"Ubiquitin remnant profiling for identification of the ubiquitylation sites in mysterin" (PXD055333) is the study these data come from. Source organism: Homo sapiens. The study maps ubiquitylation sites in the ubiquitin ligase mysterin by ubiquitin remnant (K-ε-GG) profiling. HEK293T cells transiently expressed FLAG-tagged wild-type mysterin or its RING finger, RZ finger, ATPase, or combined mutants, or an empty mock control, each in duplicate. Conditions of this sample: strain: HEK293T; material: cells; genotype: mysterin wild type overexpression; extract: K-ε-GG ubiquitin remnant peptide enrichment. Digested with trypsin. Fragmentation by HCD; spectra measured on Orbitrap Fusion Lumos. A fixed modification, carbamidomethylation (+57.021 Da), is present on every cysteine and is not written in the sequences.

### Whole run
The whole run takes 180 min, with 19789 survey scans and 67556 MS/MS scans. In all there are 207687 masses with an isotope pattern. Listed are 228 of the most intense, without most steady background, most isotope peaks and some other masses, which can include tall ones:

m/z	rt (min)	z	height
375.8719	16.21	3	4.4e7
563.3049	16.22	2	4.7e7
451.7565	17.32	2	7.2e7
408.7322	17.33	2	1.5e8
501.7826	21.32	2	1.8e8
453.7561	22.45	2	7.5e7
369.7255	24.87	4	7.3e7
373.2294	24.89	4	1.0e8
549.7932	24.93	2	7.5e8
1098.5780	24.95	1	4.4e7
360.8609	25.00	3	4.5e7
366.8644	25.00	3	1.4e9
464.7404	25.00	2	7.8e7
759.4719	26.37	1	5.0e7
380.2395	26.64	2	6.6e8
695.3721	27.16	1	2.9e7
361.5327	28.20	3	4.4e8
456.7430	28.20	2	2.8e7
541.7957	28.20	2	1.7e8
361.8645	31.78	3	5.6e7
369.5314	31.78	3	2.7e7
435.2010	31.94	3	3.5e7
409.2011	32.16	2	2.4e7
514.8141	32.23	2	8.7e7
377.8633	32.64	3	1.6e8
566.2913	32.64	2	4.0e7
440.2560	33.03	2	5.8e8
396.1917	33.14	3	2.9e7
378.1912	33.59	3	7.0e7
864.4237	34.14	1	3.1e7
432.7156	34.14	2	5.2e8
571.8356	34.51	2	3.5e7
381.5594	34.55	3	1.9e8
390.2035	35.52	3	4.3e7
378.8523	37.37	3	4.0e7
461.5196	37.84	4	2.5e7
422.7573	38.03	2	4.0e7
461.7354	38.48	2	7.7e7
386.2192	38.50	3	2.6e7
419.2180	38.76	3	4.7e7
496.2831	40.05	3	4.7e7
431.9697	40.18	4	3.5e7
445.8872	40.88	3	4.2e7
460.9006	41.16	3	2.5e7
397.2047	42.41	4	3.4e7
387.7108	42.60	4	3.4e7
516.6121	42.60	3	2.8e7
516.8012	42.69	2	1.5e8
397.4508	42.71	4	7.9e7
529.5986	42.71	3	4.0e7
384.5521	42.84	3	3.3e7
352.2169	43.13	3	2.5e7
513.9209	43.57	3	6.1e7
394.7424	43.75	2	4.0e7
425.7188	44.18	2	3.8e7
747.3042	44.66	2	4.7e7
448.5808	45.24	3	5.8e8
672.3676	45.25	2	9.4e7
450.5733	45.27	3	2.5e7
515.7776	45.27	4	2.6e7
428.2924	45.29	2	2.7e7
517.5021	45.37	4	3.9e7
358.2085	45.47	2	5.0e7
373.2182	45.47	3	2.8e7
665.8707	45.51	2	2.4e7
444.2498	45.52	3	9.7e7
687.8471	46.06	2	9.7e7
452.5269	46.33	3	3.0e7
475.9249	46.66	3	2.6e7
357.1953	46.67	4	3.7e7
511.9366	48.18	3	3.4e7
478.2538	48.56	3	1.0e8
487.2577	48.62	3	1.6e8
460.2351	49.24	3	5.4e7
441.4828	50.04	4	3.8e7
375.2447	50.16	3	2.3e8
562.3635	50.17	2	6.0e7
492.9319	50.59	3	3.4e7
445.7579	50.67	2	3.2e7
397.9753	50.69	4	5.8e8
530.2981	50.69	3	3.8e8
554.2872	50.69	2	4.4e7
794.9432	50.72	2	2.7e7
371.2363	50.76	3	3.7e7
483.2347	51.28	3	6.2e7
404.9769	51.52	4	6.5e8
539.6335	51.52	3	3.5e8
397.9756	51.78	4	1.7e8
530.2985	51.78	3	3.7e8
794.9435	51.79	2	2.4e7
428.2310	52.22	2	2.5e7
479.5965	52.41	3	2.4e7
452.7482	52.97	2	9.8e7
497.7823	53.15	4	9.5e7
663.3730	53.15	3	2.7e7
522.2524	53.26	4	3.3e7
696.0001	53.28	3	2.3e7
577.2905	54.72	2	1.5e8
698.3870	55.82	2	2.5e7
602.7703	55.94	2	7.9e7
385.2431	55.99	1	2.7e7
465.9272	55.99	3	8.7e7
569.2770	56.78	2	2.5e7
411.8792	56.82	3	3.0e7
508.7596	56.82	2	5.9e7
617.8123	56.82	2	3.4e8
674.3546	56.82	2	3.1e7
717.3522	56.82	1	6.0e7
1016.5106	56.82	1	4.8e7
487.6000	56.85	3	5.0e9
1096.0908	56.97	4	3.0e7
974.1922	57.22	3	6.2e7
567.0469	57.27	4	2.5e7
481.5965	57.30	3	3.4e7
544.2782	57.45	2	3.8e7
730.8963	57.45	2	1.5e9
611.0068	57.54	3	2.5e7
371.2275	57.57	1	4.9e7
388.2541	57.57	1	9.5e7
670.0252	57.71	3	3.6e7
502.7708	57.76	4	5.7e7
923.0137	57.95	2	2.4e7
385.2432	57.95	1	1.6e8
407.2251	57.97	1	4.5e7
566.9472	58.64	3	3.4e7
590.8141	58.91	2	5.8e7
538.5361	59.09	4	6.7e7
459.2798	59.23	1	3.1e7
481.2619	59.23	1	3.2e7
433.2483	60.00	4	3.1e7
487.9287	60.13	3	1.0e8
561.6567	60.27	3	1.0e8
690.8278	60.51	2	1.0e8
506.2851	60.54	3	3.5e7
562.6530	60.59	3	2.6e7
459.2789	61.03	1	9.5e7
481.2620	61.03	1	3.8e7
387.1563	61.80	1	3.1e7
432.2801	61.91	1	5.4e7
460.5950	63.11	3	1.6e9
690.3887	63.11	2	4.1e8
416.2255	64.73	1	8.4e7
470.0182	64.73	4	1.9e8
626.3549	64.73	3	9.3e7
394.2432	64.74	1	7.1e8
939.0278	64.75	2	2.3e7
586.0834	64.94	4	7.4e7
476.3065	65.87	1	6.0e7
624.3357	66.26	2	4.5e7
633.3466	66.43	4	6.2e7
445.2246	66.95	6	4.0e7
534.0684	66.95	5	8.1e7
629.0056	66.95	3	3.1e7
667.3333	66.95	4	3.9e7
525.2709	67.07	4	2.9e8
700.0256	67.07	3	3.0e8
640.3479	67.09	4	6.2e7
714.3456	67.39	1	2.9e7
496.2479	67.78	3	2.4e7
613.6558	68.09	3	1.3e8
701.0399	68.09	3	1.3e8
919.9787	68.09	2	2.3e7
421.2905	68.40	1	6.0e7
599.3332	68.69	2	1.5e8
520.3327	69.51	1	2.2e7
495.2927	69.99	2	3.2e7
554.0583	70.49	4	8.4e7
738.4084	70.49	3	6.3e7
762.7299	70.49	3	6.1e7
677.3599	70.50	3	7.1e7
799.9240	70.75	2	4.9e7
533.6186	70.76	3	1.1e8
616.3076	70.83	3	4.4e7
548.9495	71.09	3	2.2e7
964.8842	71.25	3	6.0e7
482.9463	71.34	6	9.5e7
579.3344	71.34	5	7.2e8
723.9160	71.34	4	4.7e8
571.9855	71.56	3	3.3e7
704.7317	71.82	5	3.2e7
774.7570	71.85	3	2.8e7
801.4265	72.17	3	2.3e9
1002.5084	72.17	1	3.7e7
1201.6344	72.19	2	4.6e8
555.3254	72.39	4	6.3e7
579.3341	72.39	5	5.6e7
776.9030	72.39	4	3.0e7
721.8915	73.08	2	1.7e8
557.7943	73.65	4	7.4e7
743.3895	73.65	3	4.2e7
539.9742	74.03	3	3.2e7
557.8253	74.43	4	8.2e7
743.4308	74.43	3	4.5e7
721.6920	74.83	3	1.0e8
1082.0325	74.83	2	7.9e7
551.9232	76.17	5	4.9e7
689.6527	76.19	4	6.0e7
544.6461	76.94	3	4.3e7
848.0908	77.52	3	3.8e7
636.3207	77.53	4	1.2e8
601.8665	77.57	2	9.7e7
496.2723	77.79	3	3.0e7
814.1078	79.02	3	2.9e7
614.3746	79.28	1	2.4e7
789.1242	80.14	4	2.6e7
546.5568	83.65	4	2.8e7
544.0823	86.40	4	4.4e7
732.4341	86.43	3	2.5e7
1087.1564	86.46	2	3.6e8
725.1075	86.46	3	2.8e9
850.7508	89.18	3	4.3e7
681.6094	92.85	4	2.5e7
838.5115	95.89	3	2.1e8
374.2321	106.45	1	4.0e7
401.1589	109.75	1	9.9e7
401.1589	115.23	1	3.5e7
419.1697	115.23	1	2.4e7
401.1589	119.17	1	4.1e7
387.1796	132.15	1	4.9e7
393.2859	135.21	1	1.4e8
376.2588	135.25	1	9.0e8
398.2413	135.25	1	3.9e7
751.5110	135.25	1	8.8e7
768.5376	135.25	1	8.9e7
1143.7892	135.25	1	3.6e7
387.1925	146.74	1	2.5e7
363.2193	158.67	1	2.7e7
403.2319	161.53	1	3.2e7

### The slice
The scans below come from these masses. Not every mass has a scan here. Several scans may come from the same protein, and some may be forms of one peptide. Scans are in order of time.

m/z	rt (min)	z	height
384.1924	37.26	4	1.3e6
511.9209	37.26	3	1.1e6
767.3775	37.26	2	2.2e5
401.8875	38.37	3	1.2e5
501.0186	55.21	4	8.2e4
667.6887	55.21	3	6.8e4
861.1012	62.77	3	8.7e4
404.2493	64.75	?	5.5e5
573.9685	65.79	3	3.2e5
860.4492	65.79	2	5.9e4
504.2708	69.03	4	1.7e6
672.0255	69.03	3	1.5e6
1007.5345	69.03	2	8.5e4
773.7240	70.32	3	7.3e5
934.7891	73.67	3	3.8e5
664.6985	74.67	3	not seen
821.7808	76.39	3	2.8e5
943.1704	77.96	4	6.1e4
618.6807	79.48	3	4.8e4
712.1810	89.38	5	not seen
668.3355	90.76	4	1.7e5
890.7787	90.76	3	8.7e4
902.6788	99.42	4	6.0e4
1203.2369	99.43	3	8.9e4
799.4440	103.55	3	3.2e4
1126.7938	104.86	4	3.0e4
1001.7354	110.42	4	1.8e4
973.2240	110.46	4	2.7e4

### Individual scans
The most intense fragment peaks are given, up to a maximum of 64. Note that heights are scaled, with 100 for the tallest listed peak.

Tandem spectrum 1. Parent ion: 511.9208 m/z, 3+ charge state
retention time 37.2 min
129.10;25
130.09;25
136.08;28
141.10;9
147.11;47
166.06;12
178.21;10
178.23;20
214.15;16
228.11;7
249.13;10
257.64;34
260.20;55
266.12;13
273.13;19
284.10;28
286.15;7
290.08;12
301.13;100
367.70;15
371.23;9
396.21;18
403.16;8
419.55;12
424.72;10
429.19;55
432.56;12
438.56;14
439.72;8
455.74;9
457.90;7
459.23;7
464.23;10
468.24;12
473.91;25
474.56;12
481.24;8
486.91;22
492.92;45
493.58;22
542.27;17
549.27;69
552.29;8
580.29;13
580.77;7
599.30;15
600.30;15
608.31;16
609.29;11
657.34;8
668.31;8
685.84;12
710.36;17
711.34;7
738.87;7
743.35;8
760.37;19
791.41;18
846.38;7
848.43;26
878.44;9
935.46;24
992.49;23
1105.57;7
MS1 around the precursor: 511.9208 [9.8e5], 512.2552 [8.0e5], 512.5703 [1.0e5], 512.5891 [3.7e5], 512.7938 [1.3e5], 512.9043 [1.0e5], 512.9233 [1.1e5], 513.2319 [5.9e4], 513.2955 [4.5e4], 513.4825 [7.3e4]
Possible sequences:
1. YHQIGSGK(+114.04)CEIK (secure, 99%)
Fragment matches:
- y1-H2O, 129.10
- y1-NH3, 130.09
- Y immonium, 136.08
- y1, 147.11
- y2, 260.20
- HQ internal, 266.12
- a2, 273.13
- CE internal, 290.08
- b2, 301.13
- y3-H2O, 371.23
- y5 2+, 396.21
- CEI internal, 403.16
- y6 2+, 424.72
- b3, 429.19
- y7-H2O 2+, 459.23
- y7 2+, 468.24
- b4, 542.27
- y4, 549.27
- b5, 599.30
- y10-H2O 2+, 608.31
- b6-H2O, 668.31
- y11 2+, 685.84
- b7, 743.35
- y5, 791.41
- y6, 848.43
- y7, 935.46
- y8, 992.49
- y9, 1105.57

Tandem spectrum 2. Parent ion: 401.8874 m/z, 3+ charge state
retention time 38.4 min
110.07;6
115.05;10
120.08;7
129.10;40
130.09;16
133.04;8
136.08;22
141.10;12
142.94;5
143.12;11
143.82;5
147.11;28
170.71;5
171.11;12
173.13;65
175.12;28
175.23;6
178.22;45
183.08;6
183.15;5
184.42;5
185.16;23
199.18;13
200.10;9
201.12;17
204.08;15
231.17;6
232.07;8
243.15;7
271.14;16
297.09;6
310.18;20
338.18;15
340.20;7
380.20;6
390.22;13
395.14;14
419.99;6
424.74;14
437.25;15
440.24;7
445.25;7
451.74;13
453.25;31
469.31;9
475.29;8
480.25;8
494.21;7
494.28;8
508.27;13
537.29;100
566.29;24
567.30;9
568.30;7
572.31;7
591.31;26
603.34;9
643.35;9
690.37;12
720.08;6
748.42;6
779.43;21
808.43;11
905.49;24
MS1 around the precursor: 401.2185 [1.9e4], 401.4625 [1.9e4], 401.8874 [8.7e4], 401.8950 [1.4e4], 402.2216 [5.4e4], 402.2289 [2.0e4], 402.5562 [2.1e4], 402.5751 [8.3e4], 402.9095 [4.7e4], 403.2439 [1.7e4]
Possible sequences:
1. VAQPK(+114.04)EVYR (secure, 99%)
Fragment matches:
- Y immonium, 136.08
- a2, 143.12
- b2, 171.11
- y1, 175.12
- y2, 338.18
- b7-H2O 2+, 424.74
- y3, 437.25
- y6 2+, 453.25
- y7-H2O 2+, 508.27
- y4, 566.29
- y5, 808.43
- y6, 905.49

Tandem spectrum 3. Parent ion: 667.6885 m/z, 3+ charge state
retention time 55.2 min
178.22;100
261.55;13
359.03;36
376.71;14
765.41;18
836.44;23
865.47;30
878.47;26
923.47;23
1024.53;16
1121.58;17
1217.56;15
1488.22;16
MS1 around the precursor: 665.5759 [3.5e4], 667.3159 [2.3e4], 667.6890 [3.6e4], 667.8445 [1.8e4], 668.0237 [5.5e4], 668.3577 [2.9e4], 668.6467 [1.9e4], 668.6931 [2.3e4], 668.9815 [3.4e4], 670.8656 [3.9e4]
Possible sequences:
1. LHILASGADVTSANAK(+114.04)YR (probable, 90%)
Fragment matches:
- y5, 765.41
- y6, 836.44
- b9, 878.47
- y7, 923.47
- y8, 1024.53

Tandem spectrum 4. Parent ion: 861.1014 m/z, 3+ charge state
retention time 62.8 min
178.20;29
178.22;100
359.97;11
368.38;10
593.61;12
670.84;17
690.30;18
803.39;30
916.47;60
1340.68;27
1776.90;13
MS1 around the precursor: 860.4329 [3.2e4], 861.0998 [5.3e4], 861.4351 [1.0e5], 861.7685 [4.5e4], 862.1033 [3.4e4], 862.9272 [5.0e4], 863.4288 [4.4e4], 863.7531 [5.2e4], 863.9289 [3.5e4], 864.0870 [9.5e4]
Possible sequences:
1. VVNQGTGK(+114.04)DLDPNNVIIEQEER (uncertain, 60%)
Fragment matches:
- y11 2+, 670.84
- y5, 690.30
- y6, 803.39
- y7, 916.47
- y11, 1340.68

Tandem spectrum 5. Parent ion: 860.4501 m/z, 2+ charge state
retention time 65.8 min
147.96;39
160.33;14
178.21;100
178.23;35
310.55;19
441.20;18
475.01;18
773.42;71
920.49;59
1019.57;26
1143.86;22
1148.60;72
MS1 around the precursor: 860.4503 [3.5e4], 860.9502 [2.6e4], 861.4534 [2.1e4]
Possible sequences:
1. ELDTIEVFPTK(+114.04)SAR (probable, 90%)
Fragment matches:
- b4-H2O, 441.20
- y6, 773.42
- y7, 920.49
- y8, 1019.57
- y9, 1148.60

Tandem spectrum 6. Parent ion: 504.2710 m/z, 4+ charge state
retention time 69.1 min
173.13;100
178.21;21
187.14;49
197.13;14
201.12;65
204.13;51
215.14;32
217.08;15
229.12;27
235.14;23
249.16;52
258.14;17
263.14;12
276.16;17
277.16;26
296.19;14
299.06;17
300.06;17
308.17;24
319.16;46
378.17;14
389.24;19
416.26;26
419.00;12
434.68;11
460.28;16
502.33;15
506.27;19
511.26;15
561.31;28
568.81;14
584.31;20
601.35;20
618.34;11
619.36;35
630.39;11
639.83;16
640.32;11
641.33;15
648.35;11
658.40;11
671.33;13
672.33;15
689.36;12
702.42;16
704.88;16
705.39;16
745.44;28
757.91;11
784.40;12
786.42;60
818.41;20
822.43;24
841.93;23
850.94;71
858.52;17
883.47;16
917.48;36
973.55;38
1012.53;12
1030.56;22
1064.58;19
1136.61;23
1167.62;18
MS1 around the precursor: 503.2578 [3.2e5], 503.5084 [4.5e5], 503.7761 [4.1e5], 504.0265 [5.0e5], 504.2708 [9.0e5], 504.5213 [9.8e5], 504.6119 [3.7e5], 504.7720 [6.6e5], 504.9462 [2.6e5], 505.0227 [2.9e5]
Possible sequences:
1. ININESAK(+114.04)IIDLYHEK (probable, 90%)
Fragment matches:
- y2-H2O, 258.14
- y2, 276.16
- b6, 671.33
- y5-NH3, 672.33
- y5, 689.36
- y7, 917.48
- y8, 1030.56

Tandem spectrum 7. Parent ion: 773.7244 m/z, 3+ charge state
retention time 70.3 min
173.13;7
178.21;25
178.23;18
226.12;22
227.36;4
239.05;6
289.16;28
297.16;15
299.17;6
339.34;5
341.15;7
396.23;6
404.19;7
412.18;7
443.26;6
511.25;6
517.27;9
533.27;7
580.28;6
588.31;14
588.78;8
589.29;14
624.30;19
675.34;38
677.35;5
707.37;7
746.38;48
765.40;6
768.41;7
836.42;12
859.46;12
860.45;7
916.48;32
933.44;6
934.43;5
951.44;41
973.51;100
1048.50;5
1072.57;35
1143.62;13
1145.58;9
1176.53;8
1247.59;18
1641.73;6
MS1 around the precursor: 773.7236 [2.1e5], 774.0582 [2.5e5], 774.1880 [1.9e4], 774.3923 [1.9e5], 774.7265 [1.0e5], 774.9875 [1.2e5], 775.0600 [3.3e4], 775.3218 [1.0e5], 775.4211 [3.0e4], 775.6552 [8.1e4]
Possible sequences:
1. K(+114.04)TVTYEDPQAVGGLASALDNR (secure, 99%)
Fragment matches:
- PQ internal, 226.12
- y2, 289.16
- PQA internal, 297.16
- QAV internal, 299.17
- DPQ internal, 341.15
- PQAV internal, 396.23
- y3, 404.19
- DPQA internal, 412.18
- b3, 443.26
- y4, 517.27
- y5, 588.31
- b9 2+, 588.78
- b10 2+, 624.30
- y6, 675.34
- b5, 707.37
- y7, 746.38
- b6, 836.42
- y8, 859.46
- y9, 916.48
- b7-H2O, 933.44
- b7, 951.44
- y10, 973.51
- b8, 1048.50
- y11, 1072.57
- y12, 1143.62
- b10, 1247.59

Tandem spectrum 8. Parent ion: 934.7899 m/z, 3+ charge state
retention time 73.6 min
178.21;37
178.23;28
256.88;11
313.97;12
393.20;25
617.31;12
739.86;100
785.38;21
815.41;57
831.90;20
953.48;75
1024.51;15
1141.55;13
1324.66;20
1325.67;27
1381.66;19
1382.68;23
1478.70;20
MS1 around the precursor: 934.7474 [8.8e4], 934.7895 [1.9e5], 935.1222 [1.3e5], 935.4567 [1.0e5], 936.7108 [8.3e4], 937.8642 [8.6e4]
Possible sequences:
1. AK(+114.04)AAEMVPDLPSPPMEAPAPASNPSGR (probable, 90%)
Fragment matches:
- y8 2+, 393.20
- y6, 617.31
- y15 2+, 739.86
- y8, 785.38
- b7, 815.41
- y17 2+, 831.90
- y10, 953.48
- y11, 1024.51
- b12, 1324.66
- y14, 1381.66
- y15, 1478.70

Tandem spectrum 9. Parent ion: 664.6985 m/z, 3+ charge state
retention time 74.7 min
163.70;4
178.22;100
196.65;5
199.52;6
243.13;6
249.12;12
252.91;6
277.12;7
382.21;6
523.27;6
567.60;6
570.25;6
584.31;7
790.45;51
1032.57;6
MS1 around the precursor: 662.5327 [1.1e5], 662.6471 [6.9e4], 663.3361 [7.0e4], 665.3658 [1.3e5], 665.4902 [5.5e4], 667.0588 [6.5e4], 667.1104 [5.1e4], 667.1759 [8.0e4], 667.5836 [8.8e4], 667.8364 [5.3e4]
Possible sequences:
1. EFIESLQLK(+114.04)PGQVVYK (uncertain, 60%)
Fragment matches:
- a2, 249.12
- b2, 277.12
- PGQV internal, 382.21
- y7, 790.45
- y8, 1032.57

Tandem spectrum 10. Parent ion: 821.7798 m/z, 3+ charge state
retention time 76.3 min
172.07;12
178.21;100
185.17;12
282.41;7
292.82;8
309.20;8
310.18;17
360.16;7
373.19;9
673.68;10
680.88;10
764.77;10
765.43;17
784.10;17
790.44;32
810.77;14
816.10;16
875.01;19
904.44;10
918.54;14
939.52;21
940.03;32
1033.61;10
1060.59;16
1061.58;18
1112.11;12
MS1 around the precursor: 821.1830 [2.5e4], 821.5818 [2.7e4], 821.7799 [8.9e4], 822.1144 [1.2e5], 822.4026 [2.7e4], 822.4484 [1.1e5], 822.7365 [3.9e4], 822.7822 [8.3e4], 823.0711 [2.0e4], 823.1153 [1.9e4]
Possible sequences:
1. GNATK(+114.04)EFIESLQLKPGQVVYK (probable, 90%)
Fragment matches:
- b2, 172.07
- y2, 310.18
- y7, 790.44
- p-NH3 3+, 816.10
- y15 2+, 875.01
- y8, 918.54
- y16 2+, 939.52
- y16 2+ 13C, 940.03
- y17 2+, 1060.59

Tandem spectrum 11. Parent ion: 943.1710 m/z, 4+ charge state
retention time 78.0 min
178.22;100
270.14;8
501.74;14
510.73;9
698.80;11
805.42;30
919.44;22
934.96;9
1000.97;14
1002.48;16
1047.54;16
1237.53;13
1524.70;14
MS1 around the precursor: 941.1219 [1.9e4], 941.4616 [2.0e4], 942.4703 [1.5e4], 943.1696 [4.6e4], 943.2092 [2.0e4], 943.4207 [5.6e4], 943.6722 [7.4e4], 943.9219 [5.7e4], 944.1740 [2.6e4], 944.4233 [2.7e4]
Possible sequences:
1. QHPPADSSVTMEDMNEYSNIEEFAEGSK(+114.04)INASK (uncertain, 55%)
2. QHPPADSSVTMEDMNEYSNIEEFAEGSKINASK(+114.04) (outside chance, 5%)
The doubt is over which residue is modified.
Fragment matches (top candidate):
- b10-H2O 2+, 501.74
- b9, 919.44
- y17 2+, 1000.97
- b10-H2O, 1002.48
- y9, 1047.54

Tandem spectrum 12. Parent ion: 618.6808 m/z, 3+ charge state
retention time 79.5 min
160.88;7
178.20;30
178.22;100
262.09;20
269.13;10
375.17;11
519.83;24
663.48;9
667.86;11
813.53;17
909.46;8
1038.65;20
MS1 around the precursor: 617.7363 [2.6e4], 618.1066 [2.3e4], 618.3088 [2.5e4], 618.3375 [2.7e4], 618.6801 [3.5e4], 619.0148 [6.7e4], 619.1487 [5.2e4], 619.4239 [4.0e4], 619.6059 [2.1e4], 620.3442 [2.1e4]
Possible sequences:
1. TCILDVNPQALK(+114.04)VLR (probable, 90%)
Fragment matches:
- b2, 262.09
- b3, 375.17
- y8 2+, 519.83
- y6, 813.53
- y8, 1038.65

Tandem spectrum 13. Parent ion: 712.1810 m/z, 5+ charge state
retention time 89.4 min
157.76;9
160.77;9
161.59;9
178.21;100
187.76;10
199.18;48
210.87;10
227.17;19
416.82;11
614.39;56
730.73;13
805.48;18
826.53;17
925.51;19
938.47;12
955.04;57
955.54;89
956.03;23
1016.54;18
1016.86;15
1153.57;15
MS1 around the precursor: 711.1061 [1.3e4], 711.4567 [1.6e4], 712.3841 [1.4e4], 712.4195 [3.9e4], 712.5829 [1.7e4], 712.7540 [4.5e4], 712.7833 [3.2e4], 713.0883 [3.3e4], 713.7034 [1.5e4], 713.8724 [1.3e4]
Possible sequences: no peptide assigned

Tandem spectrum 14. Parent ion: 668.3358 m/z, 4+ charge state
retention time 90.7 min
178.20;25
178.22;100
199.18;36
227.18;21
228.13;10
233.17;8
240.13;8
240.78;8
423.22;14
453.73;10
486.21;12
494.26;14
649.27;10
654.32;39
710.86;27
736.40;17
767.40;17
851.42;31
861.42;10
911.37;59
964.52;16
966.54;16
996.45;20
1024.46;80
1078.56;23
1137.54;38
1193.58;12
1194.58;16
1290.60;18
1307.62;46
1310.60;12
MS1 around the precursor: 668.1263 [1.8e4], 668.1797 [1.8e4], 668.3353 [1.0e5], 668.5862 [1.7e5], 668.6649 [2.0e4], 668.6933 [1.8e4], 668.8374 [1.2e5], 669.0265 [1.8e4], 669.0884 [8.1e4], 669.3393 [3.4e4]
Possible sequences:
1. AYNHYFDLIIINDNLDK(+114.04)AFEK (secure, 99%)
Fragment matches:
- LI-CO internal, 199.18
- LI internal, 227.18
- IN internal, 228.13
- y3, 423.22
- b4, 486.21
- y4, 494.26
- b5, 649.27
- y10 2+, 654.32
- y11 2+, 710.86
- y5, 736.40
- y12 2+, 767.40
- y6, 851.42
- b7, 911.37
- y7, 964.52
- a8, 996.45
- b8, 1024.46
- y8, 1078.56
- b9, 1137.54
- y9, 1193.58
- y9 13C, 1194.58
- y10-NH3, 1290.60
- y10, 1307.62

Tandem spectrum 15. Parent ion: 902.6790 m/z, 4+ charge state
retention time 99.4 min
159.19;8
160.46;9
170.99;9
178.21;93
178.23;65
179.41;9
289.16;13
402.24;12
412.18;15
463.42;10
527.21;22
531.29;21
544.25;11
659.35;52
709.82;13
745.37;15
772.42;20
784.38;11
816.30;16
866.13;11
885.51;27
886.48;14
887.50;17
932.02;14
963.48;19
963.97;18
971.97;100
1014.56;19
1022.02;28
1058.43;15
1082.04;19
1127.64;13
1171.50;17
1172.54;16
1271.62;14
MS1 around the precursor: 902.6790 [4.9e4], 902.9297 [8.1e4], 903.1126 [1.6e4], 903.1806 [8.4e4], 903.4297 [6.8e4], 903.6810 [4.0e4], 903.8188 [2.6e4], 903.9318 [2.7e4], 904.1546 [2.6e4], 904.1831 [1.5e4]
Possible sequences:
1. GNTK(+114.04)VMSEMLTEMVPGQEDSSDLELLQELNR (probable, 90%)
Fragment matches:
- y2, 289.16
- y3, 402.24
- PGQE internal, 412.18
- PGQED internal, 527.21
- y4, 531.29
- y5, 659.35
- b12-NH3 2+, 709.82
- b6, 745.37
- y6, 772.42
- y7, 885.51
- y17 2+, 971.97
- y8, 1014.56
- y9, 1127.64

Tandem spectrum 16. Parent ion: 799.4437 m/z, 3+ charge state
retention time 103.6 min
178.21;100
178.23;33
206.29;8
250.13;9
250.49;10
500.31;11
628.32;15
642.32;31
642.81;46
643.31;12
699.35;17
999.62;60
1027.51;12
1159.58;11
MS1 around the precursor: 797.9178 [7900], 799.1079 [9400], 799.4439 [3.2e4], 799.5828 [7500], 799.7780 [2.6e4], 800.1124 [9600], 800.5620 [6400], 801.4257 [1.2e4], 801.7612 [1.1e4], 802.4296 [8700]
Possible sequences:
1. KYVFFLDPCNLDLINRKIK (uncertain, 60%)
Fragment matches:
- y8 2+, 500.31
- b10 2+, 642.81
- b11 2+, 699.35
- y8, 999.62

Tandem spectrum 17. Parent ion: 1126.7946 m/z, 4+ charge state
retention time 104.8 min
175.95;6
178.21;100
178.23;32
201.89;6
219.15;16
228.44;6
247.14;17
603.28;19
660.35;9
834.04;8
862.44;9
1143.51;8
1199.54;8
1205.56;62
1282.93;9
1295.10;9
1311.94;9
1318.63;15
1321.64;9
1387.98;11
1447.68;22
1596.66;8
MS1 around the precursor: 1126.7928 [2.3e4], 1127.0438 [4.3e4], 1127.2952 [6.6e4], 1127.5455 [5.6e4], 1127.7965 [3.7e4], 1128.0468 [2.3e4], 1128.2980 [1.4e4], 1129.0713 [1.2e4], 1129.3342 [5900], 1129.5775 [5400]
Possible sequences:
1. VFVGGLSPDTSEEQIKEYFGAFGEIENIELPMDTK(+114.04)TNER (uncertain, 60%)
Fragment matches:
- a2, 219.15
- b2, 247.14
- y9 2+, 603.28
- y6, 862.44
- y9, 1205.56
- b13, 1318.63
- y11, 1447.68

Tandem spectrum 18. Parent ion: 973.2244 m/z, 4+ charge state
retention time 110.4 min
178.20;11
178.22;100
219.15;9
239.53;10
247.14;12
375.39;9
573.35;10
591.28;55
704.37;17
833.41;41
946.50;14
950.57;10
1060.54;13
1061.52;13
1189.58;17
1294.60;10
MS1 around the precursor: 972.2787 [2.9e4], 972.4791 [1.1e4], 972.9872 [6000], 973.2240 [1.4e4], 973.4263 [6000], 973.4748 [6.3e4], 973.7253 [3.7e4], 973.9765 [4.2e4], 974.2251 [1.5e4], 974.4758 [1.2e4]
Possible sequences:
1. VFVGGLSPDTSEEQIKEYFGAFGEIENIELPMDTK (probable, 90%)
Fragment matches:
- a2, 219.15
- b2, 247.14
- b6, 573.35
- y5, 591.28
- y6, 704.37
- y7, 833.41
- y8, 946.50
- b11, 1060.54
- b12, 1189.58
- b24 2+, 1294.60

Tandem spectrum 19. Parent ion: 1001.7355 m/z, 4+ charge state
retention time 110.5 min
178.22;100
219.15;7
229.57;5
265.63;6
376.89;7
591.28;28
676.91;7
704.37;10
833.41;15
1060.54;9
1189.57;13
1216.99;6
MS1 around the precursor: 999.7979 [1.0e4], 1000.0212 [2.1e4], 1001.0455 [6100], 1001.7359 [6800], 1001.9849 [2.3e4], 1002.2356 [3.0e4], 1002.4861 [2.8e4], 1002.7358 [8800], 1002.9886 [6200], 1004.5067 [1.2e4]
Compared with scan 18, this peptide measures about 114.04 Da heavier. The peaks in common include scan 18's b11, b12, y5, y6 and y7.
Possible sequences:
1. VFVGGLSPDTSEEQIK(+114.04)EYFGAFGEIENIELPMDTK (uncertain, 60%)
Fragment matches:
- a2, 219.15
- y5, 591.28
- y6, 704.37
- y7, 833.41
- b11, 1060.54
- b12, 1189.57

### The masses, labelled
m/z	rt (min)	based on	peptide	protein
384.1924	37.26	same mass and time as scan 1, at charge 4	YHQIGSGK(+114.04)CEIK	HNRNPDL
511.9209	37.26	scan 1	YHQIGSGK(+114.04)CEIK	HNRNPDL
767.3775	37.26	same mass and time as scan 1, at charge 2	YHQIGSGK(+114.04)CEIK	HNRNPDL
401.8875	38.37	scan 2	VAQPK(+114.04)EVYR	HNRNPDL
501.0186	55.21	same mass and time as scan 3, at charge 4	LHILASGADVTSANAK(+114.04)YR	BAZ1A
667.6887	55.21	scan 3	LHILASGADVTSANAK(+114.04)YR	BAZ1A
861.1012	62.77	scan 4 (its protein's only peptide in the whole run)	VVNQGTGK(+114.04)DLDPNNVIIEQEER (uncertain)	ZCCHC17, if the peptide is right (rests on one peptide)
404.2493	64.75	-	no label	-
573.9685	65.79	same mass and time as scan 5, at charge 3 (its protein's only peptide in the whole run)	ELDTIEVFPTK(+114.04)SAR	ABHD17A (rests on one peptide)
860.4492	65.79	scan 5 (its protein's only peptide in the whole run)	ELDTIEVFPTK(+114.04)SAR	ABHD17A (rests on one peptide)
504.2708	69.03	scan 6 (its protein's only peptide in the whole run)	ININESAK(+114.04)IIDLYHEK	KIAA0408 (rests on one peptide)
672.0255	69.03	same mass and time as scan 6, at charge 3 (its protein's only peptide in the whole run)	ININESAK(+114.04)IIDLYHEK	KIAA0408 (rests on one peptide)
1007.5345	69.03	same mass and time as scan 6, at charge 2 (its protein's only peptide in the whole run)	ININESAK(+114.04)IIDLYHEK	KIAA0408 (rests on one peptide)
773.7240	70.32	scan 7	K(+114.04)TVTYEDPQAVGGLASALDNR	TOM1L2
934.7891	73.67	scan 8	AK(+114.04)AAEMVPDLPSPPMEAPAPASNPSGR	TOM1L2
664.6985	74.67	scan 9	EFIESLQLK(+114.04)PGQVVYK (uncertain)	ZDHHC3, if the peptide is right
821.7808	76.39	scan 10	GNATK(+114.04)EFIESLQLKPGQVVYK	ZDHHC3
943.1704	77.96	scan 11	QHPPADSSVTMEDMNEYSNIEEFAEGSK(+114.04)INASK (uncertain)	HNRNPDL, if the peptide is right
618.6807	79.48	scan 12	TCILDVNPQALK(+114.04)VLR	PALS2
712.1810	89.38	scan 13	no label	-
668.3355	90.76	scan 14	AYNHYFDLIIINDNLDK(+114.04)AFEK	PALS2
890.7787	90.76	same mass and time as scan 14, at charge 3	AYNHYFDLIIINDNLDK(+114.04)AFEK	PALS2
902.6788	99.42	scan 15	GNTK(+114.04)VMSEMLTEMVPGQEDSSDLELLQELNR	TOM1L2
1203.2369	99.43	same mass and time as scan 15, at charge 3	GNTK(+114.04)VMSEMLTEMVPGQEDSSDLELLQELNR	TOM1L2
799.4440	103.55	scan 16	KYVFFLDPCNLDLINRKIK (uncertain)	SLC44A1, if the peptide is right
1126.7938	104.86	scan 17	VFVGGLSPDTSEEQIKEYFGAFGEIENIELPMDTK(+114.04)TNER (uncertain)	HNRNPDL, if the peptide is right
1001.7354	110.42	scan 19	VFVGGLSPDTSEEQIK(+114.04)EYFGAFGEIENIELPMDTK (uncertain)	HNRNPDL, if the peptide is right
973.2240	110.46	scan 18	VFVGGLSPDTSEEQIKEYFGAFGEIENIELPMDTK	HNRNPDL

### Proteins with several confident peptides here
- Scans 1, 2 and 18: 3 peptides of Heterogeneous nuclear ribonucleoprotein D-like (HNRNPDL, O14979). These scans cover residues 235-269 and 295-315 of its 420 residues. Scans 11, 17 and 19 may belong here too.
- Scans 7, 8 and 15: 3 peptides of TOM1-like protein 2 (TOM1L2, Q6ZVM7). These scans cover residues 233-263, 400-420 and 468-494 of its 507 residues.
- Scans 12 and 14: 2 peptides of Protein PALS2 (PALS2, Q9NZW5). These scans cover residues 431-445 and 499-519 of its 540 residues.